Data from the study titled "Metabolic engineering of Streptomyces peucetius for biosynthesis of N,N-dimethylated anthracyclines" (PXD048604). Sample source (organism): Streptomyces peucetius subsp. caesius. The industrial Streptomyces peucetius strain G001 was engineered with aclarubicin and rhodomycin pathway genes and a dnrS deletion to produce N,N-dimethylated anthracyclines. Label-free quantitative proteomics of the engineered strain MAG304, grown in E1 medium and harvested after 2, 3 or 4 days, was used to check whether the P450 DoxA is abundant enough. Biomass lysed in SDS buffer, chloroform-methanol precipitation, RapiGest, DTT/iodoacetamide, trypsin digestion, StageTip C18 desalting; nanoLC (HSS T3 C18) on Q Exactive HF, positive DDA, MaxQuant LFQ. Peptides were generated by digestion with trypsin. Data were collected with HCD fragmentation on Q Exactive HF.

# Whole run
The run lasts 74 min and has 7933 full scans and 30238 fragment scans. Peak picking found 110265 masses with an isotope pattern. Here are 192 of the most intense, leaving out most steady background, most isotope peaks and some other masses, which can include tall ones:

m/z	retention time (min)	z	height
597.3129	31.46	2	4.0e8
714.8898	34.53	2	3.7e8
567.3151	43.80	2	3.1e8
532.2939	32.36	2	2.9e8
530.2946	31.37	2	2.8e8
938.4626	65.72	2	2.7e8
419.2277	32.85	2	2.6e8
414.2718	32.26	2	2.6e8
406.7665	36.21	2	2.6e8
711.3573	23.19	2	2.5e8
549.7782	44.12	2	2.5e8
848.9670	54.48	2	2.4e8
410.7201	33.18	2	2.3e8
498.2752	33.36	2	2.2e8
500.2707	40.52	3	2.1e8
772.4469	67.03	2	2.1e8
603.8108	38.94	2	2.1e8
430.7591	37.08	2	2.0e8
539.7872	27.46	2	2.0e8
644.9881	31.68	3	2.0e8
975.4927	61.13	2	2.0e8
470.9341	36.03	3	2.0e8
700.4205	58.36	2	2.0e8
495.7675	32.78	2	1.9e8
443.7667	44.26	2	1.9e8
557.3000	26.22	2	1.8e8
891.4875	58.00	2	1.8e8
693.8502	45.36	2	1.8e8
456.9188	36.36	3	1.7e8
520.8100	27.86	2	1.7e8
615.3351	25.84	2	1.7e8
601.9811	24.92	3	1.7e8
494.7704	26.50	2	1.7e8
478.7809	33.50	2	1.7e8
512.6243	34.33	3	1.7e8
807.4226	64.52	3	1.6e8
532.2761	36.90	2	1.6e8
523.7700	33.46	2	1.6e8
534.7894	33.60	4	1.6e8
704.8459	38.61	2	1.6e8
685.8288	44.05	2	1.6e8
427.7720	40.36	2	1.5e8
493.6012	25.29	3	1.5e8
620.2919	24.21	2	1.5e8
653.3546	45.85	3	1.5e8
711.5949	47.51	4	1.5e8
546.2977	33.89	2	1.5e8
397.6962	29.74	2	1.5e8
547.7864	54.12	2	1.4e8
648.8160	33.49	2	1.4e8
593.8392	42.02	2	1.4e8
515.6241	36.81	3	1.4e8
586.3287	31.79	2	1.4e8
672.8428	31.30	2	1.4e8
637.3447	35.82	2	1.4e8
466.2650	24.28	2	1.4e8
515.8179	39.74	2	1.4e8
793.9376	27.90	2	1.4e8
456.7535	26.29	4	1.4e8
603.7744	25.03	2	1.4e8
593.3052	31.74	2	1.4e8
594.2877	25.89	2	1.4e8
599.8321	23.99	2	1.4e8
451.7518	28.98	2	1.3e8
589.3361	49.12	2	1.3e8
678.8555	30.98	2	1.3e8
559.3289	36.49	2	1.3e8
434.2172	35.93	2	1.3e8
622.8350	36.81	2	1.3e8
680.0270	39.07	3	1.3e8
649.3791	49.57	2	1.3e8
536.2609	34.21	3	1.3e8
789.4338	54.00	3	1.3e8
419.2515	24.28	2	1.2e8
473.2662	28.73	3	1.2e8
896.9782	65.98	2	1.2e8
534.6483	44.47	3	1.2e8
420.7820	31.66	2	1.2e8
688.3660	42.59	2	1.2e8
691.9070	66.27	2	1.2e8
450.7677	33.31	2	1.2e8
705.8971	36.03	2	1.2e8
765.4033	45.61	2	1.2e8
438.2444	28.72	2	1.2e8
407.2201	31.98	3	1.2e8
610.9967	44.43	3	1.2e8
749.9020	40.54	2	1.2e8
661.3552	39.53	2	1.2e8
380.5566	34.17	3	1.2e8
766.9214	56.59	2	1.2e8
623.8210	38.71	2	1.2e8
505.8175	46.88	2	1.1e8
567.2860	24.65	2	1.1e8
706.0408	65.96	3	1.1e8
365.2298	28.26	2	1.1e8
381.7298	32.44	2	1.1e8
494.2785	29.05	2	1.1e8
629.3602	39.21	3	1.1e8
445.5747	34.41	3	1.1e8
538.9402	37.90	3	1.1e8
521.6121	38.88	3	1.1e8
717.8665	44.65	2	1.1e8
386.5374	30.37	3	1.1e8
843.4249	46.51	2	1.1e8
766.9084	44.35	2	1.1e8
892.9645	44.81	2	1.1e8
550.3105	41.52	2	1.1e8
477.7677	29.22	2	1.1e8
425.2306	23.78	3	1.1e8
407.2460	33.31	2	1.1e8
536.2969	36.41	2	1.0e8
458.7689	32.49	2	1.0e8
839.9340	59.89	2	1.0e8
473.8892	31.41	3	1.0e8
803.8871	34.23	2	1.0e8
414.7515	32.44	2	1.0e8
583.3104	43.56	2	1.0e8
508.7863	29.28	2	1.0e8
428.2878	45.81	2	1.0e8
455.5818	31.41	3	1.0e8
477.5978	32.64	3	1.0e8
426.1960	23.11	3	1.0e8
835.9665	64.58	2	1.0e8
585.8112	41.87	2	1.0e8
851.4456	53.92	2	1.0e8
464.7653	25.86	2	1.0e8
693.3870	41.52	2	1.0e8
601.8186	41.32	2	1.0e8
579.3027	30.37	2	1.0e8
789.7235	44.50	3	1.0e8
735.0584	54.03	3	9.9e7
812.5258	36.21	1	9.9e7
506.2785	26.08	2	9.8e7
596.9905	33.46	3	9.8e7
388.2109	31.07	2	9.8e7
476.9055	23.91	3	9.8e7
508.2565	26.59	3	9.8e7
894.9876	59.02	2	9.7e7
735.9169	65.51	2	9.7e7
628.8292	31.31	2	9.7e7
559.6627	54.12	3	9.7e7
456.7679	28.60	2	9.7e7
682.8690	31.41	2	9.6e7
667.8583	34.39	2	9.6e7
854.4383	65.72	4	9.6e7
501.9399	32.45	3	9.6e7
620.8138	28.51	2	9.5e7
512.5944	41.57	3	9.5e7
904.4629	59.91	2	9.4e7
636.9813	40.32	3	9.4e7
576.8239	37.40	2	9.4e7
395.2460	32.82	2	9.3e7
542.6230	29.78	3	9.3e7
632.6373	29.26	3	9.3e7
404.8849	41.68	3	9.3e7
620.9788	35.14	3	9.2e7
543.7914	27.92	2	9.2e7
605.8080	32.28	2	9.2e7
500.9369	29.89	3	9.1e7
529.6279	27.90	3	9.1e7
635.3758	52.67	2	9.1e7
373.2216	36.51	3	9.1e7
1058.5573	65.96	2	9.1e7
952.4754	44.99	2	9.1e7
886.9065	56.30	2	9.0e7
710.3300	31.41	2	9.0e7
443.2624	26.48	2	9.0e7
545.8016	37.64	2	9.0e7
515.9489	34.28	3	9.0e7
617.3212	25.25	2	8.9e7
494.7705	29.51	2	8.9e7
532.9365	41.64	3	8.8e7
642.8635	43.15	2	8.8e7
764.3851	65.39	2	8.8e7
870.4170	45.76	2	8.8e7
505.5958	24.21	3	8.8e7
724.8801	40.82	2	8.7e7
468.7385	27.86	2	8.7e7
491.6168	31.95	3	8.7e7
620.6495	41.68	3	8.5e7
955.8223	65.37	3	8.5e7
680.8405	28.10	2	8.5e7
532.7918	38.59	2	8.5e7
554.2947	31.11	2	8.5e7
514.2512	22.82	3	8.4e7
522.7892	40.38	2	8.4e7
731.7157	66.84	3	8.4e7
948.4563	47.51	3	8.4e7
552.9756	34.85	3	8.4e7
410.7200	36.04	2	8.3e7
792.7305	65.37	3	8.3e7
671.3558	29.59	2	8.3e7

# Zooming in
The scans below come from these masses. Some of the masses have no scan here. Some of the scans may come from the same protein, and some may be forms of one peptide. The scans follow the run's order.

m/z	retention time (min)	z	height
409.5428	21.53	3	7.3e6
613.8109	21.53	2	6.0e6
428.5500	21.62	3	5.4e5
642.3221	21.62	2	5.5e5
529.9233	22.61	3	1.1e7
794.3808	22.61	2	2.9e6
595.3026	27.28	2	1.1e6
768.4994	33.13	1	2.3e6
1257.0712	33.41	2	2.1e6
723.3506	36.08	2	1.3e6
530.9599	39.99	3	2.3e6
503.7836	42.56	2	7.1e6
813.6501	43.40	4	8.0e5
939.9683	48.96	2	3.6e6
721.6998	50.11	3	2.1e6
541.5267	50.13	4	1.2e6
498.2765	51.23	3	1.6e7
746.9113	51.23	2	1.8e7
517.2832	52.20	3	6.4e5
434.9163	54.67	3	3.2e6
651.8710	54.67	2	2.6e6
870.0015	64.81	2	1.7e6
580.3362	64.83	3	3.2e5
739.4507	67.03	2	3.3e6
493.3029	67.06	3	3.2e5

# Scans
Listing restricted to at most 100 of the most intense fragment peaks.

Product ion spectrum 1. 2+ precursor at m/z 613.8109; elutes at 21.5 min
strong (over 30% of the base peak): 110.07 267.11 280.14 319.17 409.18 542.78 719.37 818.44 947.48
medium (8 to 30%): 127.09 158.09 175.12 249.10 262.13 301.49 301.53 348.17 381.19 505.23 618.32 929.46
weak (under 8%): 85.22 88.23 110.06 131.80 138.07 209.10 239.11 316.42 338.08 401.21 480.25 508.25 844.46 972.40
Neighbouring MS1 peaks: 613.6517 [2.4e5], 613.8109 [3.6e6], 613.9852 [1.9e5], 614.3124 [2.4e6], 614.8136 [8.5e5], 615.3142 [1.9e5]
Fragment assignments: 175.12 = y1 +R, 319.17 = y3 +GS, 505.23 = y5 +AD, 618.32 = y6 +L, 719.37 = y7 +T, 818.44 = y8 +V, 947.48 = y9 +E, 542.78 = y10 2+ +H, 280.14 = b3 +AAH, 409.18 = b4 +E, 508.25 = b5 +V, 158.09 = y1-NH3, 401.21 = y8-NH3 2+, 929.46 = y9-H2O, 262.13 = b3-H2O, 381.19 = a4, 209.10 = internal AH, 239.11 = internal HE-CO, 249.10 = internal HE-H2O, 267.11 = internal HE, 110.07 = immonium H
Top candidate: AAHEVTLADGSR
Estimated confidence: 0.99

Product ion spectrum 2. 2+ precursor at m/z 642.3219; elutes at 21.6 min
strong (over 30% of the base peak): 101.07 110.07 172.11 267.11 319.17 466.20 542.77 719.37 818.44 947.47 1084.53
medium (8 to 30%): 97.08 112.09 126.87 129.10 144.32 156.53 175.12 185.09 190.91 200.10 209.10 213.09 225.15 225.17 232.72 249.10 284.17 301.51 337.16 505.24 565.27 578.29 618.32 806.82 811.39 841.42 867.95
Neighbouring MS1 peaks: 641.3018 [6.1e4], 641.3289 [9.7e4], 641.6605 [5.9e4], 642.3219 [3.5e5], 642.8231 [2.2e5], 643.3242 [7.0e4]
Compared with scan 1, this peptide measures about 57.02 Da heavier. Shared peaks include that scan's y1, y3, y5, y6, y7, y8, y9 and y10 2+. Shifted by that mass: that scan's b3 to 337.16, b4 to 466.20, b5 to 565.27.
Fragment assignments: 175.12 = y1 +R, 319.17 = y3 +GS, 505.24 = y5 +AD, 618.32 = y6 +L, 719.37 = y7 +T, 818.44 = y8 +V, 947.47 = y9 +E, 1084.53 = y10 +H, 542.77 = y10 2+, 578.29 = y11 2+ +A, 200.10 = b2 +[+57.0215]-AA, 337.16 = b3 +H, 466.20 = b4 +E, 565.27 = b5 +V, 101.07 = a1, 172.11 = a2, 209.10 = internal AH, 249.10 = internal HE-H2O, 267.11 = internal HE, 110.07 = immonium H, 112.09 = immonium R-NH3
Top candidate: [+57.0215]-AAHEVTLADGSR
Estimated confidence: 0.90

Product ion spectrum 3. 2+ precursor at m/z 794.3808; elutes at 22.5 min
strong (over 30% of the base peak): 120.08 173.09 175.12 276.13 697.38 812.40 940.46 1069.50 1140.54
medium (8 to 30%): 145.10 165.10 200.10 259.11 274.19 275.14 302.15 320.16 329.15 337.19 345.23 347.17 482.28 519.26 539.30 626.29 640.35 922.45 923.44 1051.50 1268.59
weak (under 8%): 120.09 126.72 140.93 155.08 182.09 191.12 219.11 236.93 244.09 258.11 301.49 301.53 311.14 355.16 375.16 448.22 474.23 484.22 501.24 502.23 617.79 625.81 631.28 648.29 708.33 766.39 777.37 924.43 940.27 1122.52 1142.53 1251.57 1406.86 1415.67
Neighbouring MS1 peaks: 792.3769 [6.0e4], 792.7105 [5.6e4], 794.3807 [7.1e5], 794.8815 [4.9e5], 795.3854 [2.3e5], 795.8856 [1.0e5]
Fragment assignments: 175.12 = y1 +R, 274.19 = y2 +V, 345.23 = y3 +A, 482.28 = y4 +H, 539.30 = y5 +G, 640.35 = y6 +T, 697.38 = y7 +G, 812.40 = y8 +N[+0.9840], 940.46 = y9 +Q, 1069.50 = y10 +E, 1140.54 = y11 +A, 1268.59 = y12 +Q, 1415.67 = y13 +F, 708.33 = y13 2+, 173.09 = b2 +TA, 320.16 = b3 +F, 448.22 = b4 +Q, 519.26 = b5 +A, 648.29 = b6 +E, 922.45 = y9-H2O, 923.44 = y9-NH3, 1051.50 = y10-H2O, 1122.52 = y11-H2O, 1251.57 = y12-NH3, 625.81 = y12-H2O 2+, 626.29 = y12-NH3 2+, 155.08 = b2-H2O, 302.15 = b3-H2O, 501.24 = b5-H2O, 502.23 = b5-NH3, 631.28 = b6-NH3, 145.10 = a2, 191.12 = internal AF-CO, 200.10 = internal QA, 219.11 = internal AF, 244.09 = internal QN[+0.9840], 258.11 = internal EQ, 276.13 = internal FQ, 311.14 = internal QAE-H2O, 329.15 = internal QAE, 347.17 = internal AFQ, 120.08 = immonium F
Top candidate: TAFQAEQN[+0.9840]GTGHAVR
Estimated confidence: 0.99

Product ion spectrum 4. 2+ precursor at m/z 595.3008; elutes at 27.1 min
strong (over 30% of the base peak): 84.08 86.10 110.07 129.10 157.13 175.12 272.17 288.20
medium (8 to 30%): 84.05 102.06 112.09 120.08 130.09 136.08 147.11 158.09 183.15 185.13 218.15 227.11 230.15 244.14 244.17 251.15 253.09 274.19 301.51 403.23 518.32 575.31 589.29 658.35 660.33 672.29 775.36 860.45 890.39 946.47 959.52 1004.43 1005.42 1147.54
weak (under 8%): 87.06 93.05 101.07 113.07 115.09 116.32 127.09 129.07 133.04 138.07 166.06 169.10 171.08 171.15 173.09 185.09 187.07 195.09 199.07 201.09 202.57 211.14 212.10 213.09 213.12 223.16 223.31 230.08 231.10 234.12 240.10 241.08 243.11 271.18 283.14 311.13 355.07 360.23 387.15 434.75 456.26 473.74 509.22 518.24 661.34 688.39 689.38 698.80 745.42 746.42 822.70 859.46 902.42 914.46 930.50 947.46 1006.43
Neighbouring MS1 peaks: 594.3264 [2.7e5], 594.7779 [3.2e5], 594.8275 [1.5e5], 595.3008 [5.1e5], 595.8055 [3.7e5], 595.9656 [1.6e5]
Fragment assignments: 175.12 = y1 +R, 288.20 = y2 +L, 946.47 = y8, 473.74 = y8 2+, 244.14 = b2 +SR, 672.29 = b6, 158.09 = y1-NH3, 271.18 = y2-NH3, 227.11 = b2-NH3, 84.05 = immonium E-H2O, 86.10 = immonium L/I, 102.06 = immonium E, 112.09 = immonium R-NH3
Top candidate: SRPSEDMVLR
Estimated confidence: 0.30

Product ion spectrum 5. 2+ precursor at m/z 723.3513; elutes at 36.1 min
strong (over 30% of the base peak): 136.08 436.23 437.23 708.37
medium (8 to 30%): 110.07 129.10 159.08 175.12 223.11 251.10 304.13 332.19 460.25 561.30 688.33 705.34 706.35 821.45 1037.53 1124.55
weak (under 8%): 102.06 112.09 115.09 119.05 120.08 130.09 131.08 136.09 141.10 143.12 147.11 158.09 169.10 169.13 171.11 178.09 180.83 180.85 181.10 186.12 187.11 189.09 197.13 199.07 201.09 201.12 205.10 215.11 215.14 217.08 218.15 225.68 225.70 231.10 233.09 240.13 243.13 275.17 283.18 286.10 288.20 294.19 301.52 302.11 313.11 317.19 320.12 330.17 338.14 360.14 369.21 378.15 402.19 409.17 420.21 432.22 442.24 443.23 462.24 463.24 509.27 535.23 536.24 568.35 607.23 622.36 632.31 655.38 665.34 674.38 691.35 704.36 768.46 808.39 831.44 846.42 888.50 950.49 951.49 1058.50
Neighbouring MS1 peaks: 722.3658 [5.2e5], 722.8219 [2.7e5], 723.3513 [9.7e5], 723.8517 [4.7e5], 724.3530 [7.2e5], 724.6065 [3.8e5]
Fragment assignments: 147.11 = y1 +K, 218.15 = y2 +A, 275.17 = y3 +G, 332.19 = y4 +G, 460.25 = y5 +Q, 561.30 = y6 +T, 708.37 = y7 +F, 821.45 = y8 +I, 950.49 = y9 +E, 1037.53 = y10 +S, 1124.55 = y11 +S, 159.08 = b2 +AS, 409.17 = b4 +YS, 129.10 = y1-H2O, 130.09 = y1-NH3, 201.12 = y2-NH3, 443.23 = y5-NH3, 304.13 = b3-H2O, 607.23 = b6-H2O, 131.08 = a2, 189.09 = internal SE-CO, 199.07 = internal SE-H2O, 215.14 = internal EI-CO, 217.08 = internal SE, 223.11 = internal SY-CO, 233.09 = internal SY-H2O, 243.13 = internal EI, 251.10 = internal SY, 320.12 = internal SYS-H2O, 330.17 = internal SEI, 338.14 = internal SYS, 102.06 = immonium E, 120.08 = immonium F, 136.08 = immonium Y
Top candidate: ASYSSEIFTQGGAK
Estimated confidence: 0.99

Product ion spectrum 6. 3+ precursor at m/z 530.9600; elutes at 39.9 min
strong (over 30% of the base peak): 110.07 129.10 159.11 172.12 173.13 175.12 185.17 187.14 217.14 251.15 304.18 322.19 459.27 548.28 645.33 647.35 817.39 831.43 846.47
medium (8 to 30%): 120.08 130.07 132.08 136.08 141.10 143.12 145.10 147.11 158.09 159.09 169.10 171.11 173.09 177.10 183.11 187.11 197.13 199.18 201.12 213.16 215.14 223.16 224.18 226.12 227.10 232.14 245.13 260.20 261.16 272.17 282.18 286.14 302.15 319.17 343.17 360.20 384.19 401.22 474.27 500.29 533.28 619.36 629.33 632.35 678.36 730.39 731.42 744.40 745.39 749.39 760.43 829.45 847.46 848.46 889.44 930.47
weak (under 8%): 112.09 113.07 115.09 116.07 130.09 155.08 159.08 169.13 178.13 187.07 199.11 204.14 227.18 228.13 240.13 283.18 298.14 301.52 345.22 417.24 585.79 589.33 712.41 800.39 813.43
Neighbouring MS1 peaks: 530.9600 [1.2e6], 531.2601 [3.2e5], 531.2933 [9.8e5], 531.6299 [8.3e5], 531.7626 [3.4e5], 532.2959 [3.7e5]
Fragment assignments: none
Top candidate: not identified

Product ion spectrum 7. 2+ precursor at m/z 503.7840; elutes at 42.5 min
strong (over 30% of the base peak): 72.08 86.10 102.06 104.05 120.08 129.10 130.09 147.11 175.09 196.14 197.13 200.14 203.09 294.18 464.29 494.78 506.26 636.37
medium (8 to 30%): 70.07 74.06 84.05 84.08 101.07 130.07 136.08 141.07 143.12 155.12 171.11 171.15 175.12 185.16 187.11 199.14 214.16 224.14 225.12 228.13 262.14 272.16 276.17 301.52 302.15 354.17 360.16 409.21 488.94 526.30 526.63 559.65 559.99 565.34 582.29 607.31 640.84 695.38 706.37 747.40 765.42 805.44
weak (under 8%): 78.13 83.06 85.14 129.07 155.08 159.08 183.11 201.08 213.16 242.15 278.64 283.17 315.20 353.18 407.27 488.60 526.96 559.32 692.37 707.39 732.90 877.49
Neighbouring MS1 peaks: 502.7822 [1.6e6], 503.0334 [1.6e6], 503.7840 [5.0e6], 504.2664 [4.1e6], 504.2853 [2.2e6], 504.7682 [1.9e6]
Fragment assignments: 147.11 = y1 +K, 294.18 = y2 +F, 407.27 = y3 +L, 464.29 = y4 +G, 565.34 = y5 +T, 283.17 = y5 2+, 636.37 = y6 +A, 765.42 = y7 +E, 242.15 = b2 +QL, 129.10 = y1-H2O, 130.09 = y1-NH3, 276.17 = y2-H2O, 747.40 = y7-H2O, 224.14 = b2-H2O, 225.12 = b2-NH3, 353.18 = b3-H2O, 354.17 = b3-NH3, 582.29 = b6-H2O, 695.38 = b7-H2O, 101.07 = a1, 214.16 = a2, 494.78 = parent-H2O 2+, 272.16 = internal TGL, 74.06 = immonium T, 84.05 = immonium E-H2O, 84.08 = immonium K-NH3, 86.10 = immonium L/I, 102.06 = immonium E, 120.08 = immonium F
Top candidate: QLEATGLFK
Estimated confidence: 0.99
Likely co-fragmented peptide: MAVVTPFDK/2 at m/z 504.27, with 203.09 = b2, 262.14 = y2, 302.15 = b3, 409.21 = y3, 506.26 = y4, 607.31 = y5

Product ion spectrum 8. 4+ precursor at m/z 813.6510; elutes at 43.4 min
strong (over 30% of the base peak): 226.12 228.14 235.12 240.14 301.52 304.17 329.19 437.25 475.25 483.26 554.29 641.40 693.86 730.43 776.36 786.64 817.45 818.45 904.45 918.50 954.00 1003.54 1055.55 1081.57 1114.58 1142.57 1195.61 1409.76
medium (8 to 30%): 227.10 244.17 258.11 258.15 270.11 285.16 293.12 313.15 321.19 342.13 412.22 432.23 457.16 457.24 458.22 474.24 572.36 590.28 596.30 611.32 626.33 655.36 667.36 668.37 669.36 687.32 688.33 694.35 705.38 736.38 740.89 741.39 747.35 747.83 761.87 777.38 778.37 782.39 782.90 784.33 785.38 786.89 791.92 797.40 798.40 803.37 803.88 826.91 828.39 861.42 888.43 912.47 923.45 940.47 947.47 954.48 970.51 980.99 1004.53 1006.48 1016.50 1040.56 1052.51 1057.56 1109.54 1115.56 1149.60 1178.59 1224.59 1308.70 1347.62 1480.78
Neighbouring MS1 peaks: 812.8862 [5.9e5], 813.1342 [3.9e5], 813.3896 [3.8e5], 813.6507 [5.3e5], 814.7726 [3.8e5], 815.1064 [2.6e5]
Fragment assignments: 244.17 = y2 +PK, 572.36 = y5 +TAR, 730.43 = y7 +GT, 817.45 = y8 +S, 918.50 = y9 +T, 1081.57 = y10 +Y, 1195.61 = y11 +N, 1308.70 = y12 +I, 1409.76 = y13 +T, 705.38 = y13 2+, 1480.78 = y14 +A, 740.89 = y14 2+, 1006.48 = y19 2+, 940.47 = y26 3+, 304.17 = b3 +FGV, 432.23 = b4 +Q, 1055.55 = b9, 1142.57 = b10 +S, 1178.59 = y11-NH3, 782.90 = y15-NH3 2+, 667.36 = b6-H2O, 668.37 = b6-NH3, 611.32 = b11-H2O 2+, 285.16 = internal GVQ, 329.19 = internal TIN, 342.13 = internal PDE, 457.16 = internal PDED, 741.39 = y14 2+ M+1
Top candidate: FGVQPRPWSSPDEDATATINYTSGTTARPK with an M+1 precursor
Estimated confidence: 0.99

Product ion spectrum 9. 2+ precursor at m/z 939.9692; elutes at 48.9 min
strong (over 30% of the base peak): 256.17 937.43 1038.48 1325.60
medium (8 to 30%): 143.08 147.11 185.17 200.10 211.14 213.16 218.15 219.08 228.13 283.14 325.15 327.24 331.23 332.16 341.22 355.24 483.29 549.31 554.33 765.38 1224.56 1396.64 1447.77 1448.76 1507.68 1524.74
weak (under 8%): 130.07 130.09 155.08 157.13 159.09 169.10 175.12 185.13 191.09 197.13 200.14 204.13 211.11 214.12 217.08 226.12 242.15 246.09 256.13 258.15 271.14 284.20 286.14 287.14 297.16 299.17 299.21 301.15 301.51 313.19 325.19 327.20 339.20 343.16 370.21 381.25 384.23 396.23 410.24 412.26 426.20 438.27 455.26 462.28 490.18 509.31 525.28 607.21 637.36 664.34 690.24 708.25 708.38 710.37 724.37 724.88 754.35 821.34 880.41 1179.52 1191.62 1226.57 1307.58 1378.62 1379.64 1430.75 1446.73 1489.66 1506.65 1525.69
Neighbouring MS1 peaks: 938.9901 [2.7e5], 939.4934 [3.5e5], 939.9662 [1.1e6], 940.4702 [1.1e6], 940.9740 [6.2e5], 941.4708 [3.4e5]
Fragment assignments: 147.11 = y1 +K, 218.15 = y2 +A, 331.23 = y3 +I, 462.28 = y4 +M, 549.31 = y5 +S, 664.34 = y6 +D, 765.38 = y7 +T, 880.41 = y8 +D, 937.43 = y9 +G, 1038.48 = y10 +T, 1224.56 = y11 +W, 1325.60 = y12 +T, 1396.64 = y13 +A, 143.08 = b2 +AA, 256.17 = b3 +L, 355.24 = b4 +V, 483.29 = b5 +Q, 554.33 = b6 +A, 130.09 = y1-NH3, 200.14 = y2-H2O, 1378.62 = y13-H2O, 1507.68 = y14-NH3, 754.35 = y14-NH3 2+, 637.36 = b7-H2O, 327.24 = a4, 157.13 = internal AL-CO, 185.13 = internal AL, 185.17 = internal LV-CO, 191.09 = internal SM-CO, 200.10 = internal QA, 213.16 = internal LV, 217.08 = internal DT, 219.08 = internal SM, 228.13 = internal VQ, 283.14 = internal QAT-H2O, 284.20 = internal ALV, 299.17 = internal VQA, 301.15 = internal QAT, 332.16 = internal SMI, 341.22 = internal LVQ, 412.26 = internal ALVQ, 159.09 = immonium W
Top candidate: AALVQATWTGDTDSMIAK
Estimated confidence: 0.99

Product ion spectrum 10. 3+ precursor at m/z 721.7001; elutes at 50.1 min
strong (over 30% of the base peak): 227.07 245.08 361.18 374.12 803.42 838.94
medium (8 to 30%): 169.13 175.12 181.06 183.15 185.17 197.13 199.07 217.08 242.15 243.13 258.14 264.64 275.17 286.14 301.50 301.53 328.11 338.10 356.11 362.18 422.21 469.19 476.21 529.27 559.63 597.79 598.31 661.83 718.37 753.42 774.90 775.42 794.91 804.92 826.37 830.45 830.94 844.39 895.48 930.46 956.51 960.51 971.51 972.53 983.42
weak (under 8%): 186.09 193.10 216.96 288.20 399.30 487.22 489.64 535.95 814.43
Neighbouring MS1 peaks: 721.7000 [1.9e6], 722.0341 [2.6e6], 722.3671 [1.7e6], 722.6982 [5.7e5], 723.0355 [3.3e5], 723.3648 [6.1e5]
Fragment assignments: 175.12 = y1 +R, 361.18 = y3 +GE, 476.21 = y4 +D, 422.21 = y7 2+ +PNR, 529.27 = y9 2+ +TI, 597.79 = y10 2+ +H, 661.83 = y11 2+ +Q, 718.37 = y12 2+ +L, 774.90 = y13 2+ +L, 803.42 = y14 2+ +G, 838.94 = y15 2+ +A, 895.48 = y16 2+ +L, 245.08 = b2 +ED, 374.12 = b3 +E, 930.46 = b17 2+, 826.37 = y7-NH3, 794.91 = y14-NH3 2+, 830.45 = y15-NH3 2+, 227.07 = b2-H2O, 356.11 = b3-H2O, 469.19 = b4-H2O, 217.08 = a2, 242.15 = internal LQ, 243.13 = internal EL
Top candidate: EDELAGLLQHTIPNRDGER
Estimated confidence: 0.99

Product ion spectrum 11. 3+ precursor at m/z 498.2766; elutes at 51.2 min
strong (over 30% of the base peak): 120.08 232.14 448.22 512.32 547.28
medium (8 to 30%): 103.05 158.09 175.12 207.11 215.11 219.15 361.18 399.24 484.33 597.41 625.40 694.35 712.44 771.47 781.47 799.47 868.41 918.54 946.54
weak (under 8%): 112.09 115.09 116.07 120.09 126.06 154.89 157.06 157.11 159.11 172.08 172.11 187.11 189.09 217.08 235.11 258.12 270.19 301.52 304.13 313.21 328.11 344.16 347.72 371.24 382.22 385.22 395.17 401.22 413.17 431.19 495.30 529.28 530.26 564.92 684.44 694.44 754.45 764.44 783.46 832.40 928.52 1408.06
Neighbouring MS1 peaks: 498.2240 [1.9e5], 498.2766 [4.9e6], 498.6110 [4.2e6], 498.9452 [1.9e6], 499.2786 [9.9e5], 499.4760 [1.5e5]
Fragment assignments: 175.12 = y1 +R, 232.14 = y2 +G, 361.18 = y3 +E, 448.22 = y4 +S, 547.28 = y5 +V, 694.35 = y6 +F, 868.41 = y8 +SS, 270.19 = b2 +RL, 399.24 = b3 +E, 512.32 = b4 +I, 625.40 = b5 +L, 313.21 = b5 2+, 712.44 = b6 +S, 799.47 = b7 +S, 946.54 = b8 +F, 157.11 = y1-H2O, 158.09 = y1-NH3, 215.11 = y2-NH3, 344.16 = y3-NH3, 431.19 = y4-NH3, 529.28 = y5-H2O, 530.26 = y5-NH3, 347.72 = b6-H2O 2+, 928.52 = b8-H2O, 371.24 = a3, 484.33 = a4, 597.41 = a5, 684.44 = a6, 771.47 = a7, 918.54 = a8, 159.11 = internal VS-CO, 187.11 = internal VS, 189.09 = internal SE-CO, 207.11 = internal SF-CO, 217.08 = internal SE, 235.11 = internal SF, 112.09 = immonium R-NH3, 120.08 = immonium F
Top candidate: RLEILSSFVSEGR
Estimated confidence: 0.99

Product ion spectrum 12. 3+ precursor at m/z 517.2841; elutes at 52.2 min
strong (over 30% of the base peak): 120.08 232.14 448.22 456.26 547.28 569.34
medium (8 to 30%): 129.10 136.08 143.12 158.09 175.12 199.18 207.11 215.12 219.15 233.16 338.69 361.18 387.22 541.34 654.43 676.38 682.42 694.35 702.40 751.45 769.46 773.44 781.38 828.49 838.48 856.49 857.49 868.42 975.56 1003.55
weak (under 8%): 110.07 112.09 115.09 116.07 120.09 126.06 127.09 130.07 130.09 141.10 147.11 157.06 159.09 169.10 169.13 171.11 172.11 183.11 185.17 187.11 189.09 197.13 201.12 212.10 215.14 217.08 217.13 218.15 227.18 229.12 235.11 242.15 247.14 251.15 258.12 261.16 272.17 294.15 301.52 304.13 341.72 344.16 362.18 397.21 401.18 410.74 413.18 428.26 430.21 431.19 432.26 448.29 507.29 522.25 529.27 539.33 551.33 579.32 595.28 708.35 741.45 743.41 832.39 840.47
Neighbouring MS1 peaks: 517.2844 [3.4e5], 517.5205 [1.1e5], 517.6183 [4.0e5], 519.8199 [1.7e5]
Against scan 11, this peptide measures about 57.02 Da heavier. Shared peaks include that scan's y1, y2, y3, y4, y5, y6 and y8. Moved by the same mass, divided by the ion's charge: scan 11's b3 to 456.26, b4 to 569.34, b5 to 682.42, b5 2+ to 341.72, b6 to 769.46.
Fragment assignments: 175.12 = y1 +R, 232.14 = y2 +G, 361.18 = y3 +E, 448.22 = y4 +S, 547.28 = y5 +V, 694.35 = y6 +F, 781.38 = y7 +S, 868.42 = y8 +S, 456.26 = b3 +[+57.0215]-RLE, 569.34 = b4 +I, 682.42 = b5 +L, 341.72 = b5 2+, 769.46 = b6 +S, 856.49 = b7 +S, 1003.55 = b8 +F, 158.09 = y1-NH3, 215.12 = y2-NH3, 344.16 = y3-NH3, 431.19 = y4-NH3, 529.27 = y5-H2O, 551.33 = b4-H2O, 751.45 = b6-H2O, 838.48 = b7-H2O, 428.26 = a3, 541.34 = a4, 654.43 = a5, 828.49 = a7, 169.10 = internal VS-H2O, 183.11 = internal LS-H2O, 187.11 = internal VS, 189.09 = internal SE-CO, 199.18 = internal IL-CO, 201.12 = internal LS, 207.11 = internal SF-CO, 217.08 = internal SE, 219.15 = internal FV-CO, 227.18 = internal IL, 235.11 = internal SF, 247.14 = internal FV, 112.09 = immonium R-NH3, 120.08 = immonium F
Top candidate: [+57.0215]-RLEILSSFVSEGR
Estimated confidence: 0.65
Lower-ranked matches: RLE[+57.0215]ILSSFVSEGR - 0.05
Too few site-determining ions to place the modification firmly.

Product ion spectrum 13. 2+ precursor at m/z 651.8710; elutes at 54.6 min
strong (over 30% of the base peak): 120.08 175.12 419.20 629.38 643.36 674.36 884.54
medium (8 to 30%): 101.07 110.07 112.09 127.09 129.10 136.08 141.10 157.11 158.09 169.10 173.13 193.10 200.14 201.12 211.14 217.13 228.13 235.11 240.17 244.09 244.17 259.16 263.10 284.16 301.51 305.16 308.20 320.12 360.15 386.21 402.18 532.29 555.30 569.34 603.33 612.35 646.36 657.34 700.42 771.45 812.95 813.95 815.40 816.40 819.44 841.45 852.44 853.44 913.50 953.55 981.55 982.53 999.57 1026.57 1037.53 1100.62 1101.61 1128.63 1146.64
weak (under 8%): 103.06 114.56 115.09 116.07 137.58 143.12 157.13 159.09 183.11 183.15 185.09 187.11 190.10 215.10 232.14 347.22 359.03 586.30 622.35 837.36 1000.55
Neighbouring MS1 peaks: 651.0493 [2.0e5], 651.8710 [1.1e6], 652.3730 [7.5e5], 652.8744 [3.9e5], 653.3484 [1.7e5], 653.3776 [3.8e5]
Fragment assignments: 175.12 = y1 +R, 629.38 = y5, 700.42 = y6 +A, 771.45 = y7 +A, 884.54 = y8 +L, 999.57 = y9 +D, 1146.64 = y10 +F, 419.20 = b3 +RFD, 532.29 = b4 +L, 603.33 = b5 +A, 674.36 = b6 +A, 386.21 = b7 2+ +P, 981.55 = b9 +PL, 1128.63 = b10 +F, 157.11 = y1-H2O, 158.09 = y1-NH3, 305.16 = y2-NH3, 612.35 = y5-NH3, 982.53 = y9-NH3, 402.18 = b3-NH3, 586.30 = b5-NH3, 657.34 = b6-NH3, 953.55 = a9, 1100.62 = a10, 643.36 = parent-NH3 2+, 141.10 = internal AP-CO, 169.10 = internal AP, 183.15 = internal PL-CO, 211.14 = internal PL, 235.11 = internal FD-CO, 263.10 = internal FD, 308.20 = internal PPL, 112.09 = immonium R-NH3, 120.08 = immonium F
Top candidate: RFDLAAPPLFR
Estimated confidence: 0.99

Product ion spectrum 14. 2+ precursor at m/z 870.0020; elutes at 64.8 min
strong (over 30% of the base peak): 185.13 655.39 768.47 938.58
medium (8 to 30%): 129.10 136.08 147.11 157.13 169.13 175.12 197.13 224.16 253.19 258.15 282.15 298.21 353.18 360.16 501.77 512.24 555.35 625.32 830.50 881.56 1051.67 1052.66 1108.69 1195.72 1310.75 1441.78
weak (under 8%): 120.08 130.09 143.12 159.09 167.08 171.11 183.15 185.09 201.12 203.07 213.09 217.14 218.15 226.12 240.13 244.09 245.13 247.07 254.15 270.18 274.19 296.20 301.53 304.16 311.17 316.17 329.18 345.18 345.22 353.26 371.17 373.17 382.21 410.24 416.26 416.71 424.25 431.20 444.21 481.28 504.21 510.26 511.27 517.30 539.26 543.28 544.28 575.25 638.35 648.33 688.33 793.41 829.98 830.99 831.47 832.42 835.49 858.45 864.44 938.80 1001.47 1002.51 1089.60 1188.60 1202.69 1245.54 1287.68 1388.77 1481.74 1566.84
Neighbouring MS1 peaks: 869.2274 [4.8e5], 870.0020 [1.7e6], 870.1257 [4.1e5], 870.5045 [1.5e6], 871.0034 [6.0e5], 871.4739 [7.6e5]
Fragment assignments: 175.12 = y1 +R, 274.19 = y2 +V, 345.22 = y3 +A, 416.26 = y4 +A, 655.39 = y7 +PAA, 768.47 = y8 +L, 881.56 = y9 +L, 938.58 = y10 +G, 1051.67 = y11 +I, 1108.69 = y12 +G, 1195.72 = y13 +S, 1310.75 = y14 +D, 1441.78 = y15 +M, 185.13 = b2 +IA, 298.21 = b3 +L, 544.28 = b5 +MD, 688.33 = b7 +SG, 858.45 = b9 +IG, 157.13 = a2, 143.12 = internal GI-CO, 171.11 = internal GI, 203.07 = internal DS, 217.14 = internal LM-CO, 240.13 = internal PAA, 245.13 = internal LM, 247.07 = internal MD, 258.15 = internal SGI, 311.17 = internal PAAA, 316.17 = internal ALM, 360.16 = internal LMD, 373.17 = internal DSGI, 382.21 = internal PAAAA, 431.20 = internal ALMD, 481.28 = internal PAAAAV
Top candidate: IALMDSGIGLLPAAAAVR
Estimated confidence: 0.99

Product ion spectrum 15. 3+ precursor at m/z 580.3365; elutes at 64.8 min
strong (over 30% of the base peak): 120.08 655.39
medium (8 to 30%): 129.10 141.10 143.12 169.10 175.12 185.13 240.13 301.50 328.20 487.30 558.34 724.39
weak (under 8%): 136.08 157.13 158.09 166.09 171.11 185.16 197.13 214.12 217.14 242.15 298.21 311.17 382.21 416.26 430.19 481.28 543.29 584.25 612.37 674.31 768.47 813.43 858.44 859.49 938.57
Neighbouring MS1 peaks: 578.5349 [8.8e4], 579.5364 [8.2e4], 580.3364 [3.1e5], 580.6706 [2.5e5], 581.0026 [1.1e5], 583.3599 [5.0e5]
The same neutral mass as scan 14, in a different charge state and at about the same time. Shared peaks include scan 14's b2, b3, b9, y1, y4, y7, y8 and y10.
Fragment assignments: 175.12 = y1 +R, 416.26 = y4 +AAV, 487.30 = y5 +A, 558.34 = y6 +A, 655.39 = y7 +P, 328.20 = y7 2+, 768.47 = y8 +L, 938.57 = y10 +GL, 185.13 = b2 +IA, 298.21 = b3 +L, 858.44 = b9, 158.09 = y1-NH3, 157.13 = a2, 141.10 = internal PA-CO, 143.12 = internal GI-CO, 169.10 = internal PA, 171.11 = internal GI, 214.12 = internal AAA, 240.13 = internal PAA, 242.15 = internal AAV, 311.17 = internal PAAA, 382.21 = internal PAAAA, 481.28 = internal PAAAAV
Top candidate: IALMDSGIGLLPAAAAVR
Estimated confidence: 0.99

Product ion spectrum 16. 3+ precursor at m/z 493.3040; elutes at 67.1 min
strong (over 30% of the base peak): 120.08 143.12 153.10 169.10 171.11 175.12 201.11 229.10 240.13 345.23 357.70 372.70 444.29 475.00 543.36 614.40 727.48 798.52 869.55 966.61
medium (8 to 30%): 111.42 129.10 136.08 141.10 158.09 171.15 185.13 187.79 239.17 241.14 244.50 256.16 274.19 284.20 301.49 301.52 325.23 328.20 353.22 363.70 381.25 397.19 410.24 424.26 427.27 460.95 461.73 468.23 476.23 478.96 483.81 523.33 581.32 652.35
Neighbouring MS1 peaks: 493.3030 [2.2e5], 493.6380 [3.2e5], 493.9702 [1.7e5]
Fragment assignments: 175.12 = y1 +R, 345.23 = y3 +GL, 444.29 = y4 +V, 543.36 = y5 +V, 614.40 = y6 +A, 727.48 = y7 +L, 798.52 = y8 +A, 869.55 = y9 +A, 966.61 = y10 +P, 483.81 = y10 2+, 171.11 = b2 +GL, 284.20 = b3 +I, 381.25 = b4 +P, 158.09 = y1-NH3, 328.20 = y3-NH3, 427.27 = y4-NH3, 153.10 = b2-H2O, 143.12 = a2, 141.10 = internal PA-CO, 169.10 = internal PA, 201.11 = internal PM-CO, 229.10 = internal PM, 240.13 = internal PAA, 256.16 = internal AAL, 353.22 = internal PAAL, 397.19 = internal PMPA, 424.26 = internal PAALA, 468.23 = internal PMPAA
Top candidate: GLIPMPAALAVVGLR
Estimated confidence: 0.99

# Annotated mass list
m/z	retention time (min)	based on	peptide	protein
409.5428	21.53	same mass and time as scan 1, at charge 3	AAHEVTLADGSR	-
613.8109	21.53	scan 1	AAHEVTLADGSR	-
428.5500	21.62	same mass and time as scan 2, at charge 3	[+57.0215]-AAHEVTLADGSR	-
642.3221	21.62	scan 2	[+57.0215]-AAHEVTLADGSR	-
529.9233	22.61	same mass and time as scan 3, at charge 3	TAFQAEQN[+0.9840]GTGHAVR	-
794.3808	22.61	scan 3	TAFQAEQN[+0.9840]GTGHAVR	-
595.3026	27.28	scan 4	SRPSEDMVLR (only a guess)	-
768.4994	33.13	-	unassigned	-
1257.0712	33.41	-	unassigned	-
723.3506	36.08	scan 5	ASYSSEIFTQGGAK	-
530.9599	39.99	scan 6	unassigned	-
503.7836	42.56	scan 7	QLEATGLFK	-
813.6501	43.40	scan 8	FGVQPRPWSSPDEDATATINYTSGTTARPK with an M+1 precursor	-
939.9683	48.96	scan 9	AALVQATWTGDTDSMIAK	-
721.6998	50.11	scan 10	EDELAGLLQHTIPNRDGER	-
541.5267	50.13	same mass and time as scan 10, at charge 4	EDELAGLLQHTIPNRDGER	-
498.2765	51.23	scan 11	RLEILSSFVSEGR	-
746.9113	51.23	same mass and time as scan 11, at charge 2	RLEILSSFVSEGR	-
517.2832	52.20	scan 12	[+57.0215]-RLEILSSFVSEGR (uncertain)	-
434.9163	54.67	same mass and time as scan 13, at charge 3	RFDLAAPPLFR	-
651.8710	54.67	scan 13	RFDLAAPPLFR	-
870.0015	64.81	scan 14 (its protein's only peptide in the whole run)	IALMDSGIGLLPAAAAVR	Aspartate/glutamate racemase family protein (A0ABY6IKG0) (rests on one peptide)
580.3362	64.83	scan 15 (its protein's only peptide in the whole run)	IALMDSGIGLLPAAAAVR	Aspartate/glutamate racemase family protein (A0ABY6IKG0) (rests on one peptide)
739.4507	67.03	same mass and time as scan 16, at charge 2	GLIPMPAALAVVGLR	-
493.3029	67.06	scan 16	GLIPMPAALAVVGLR	-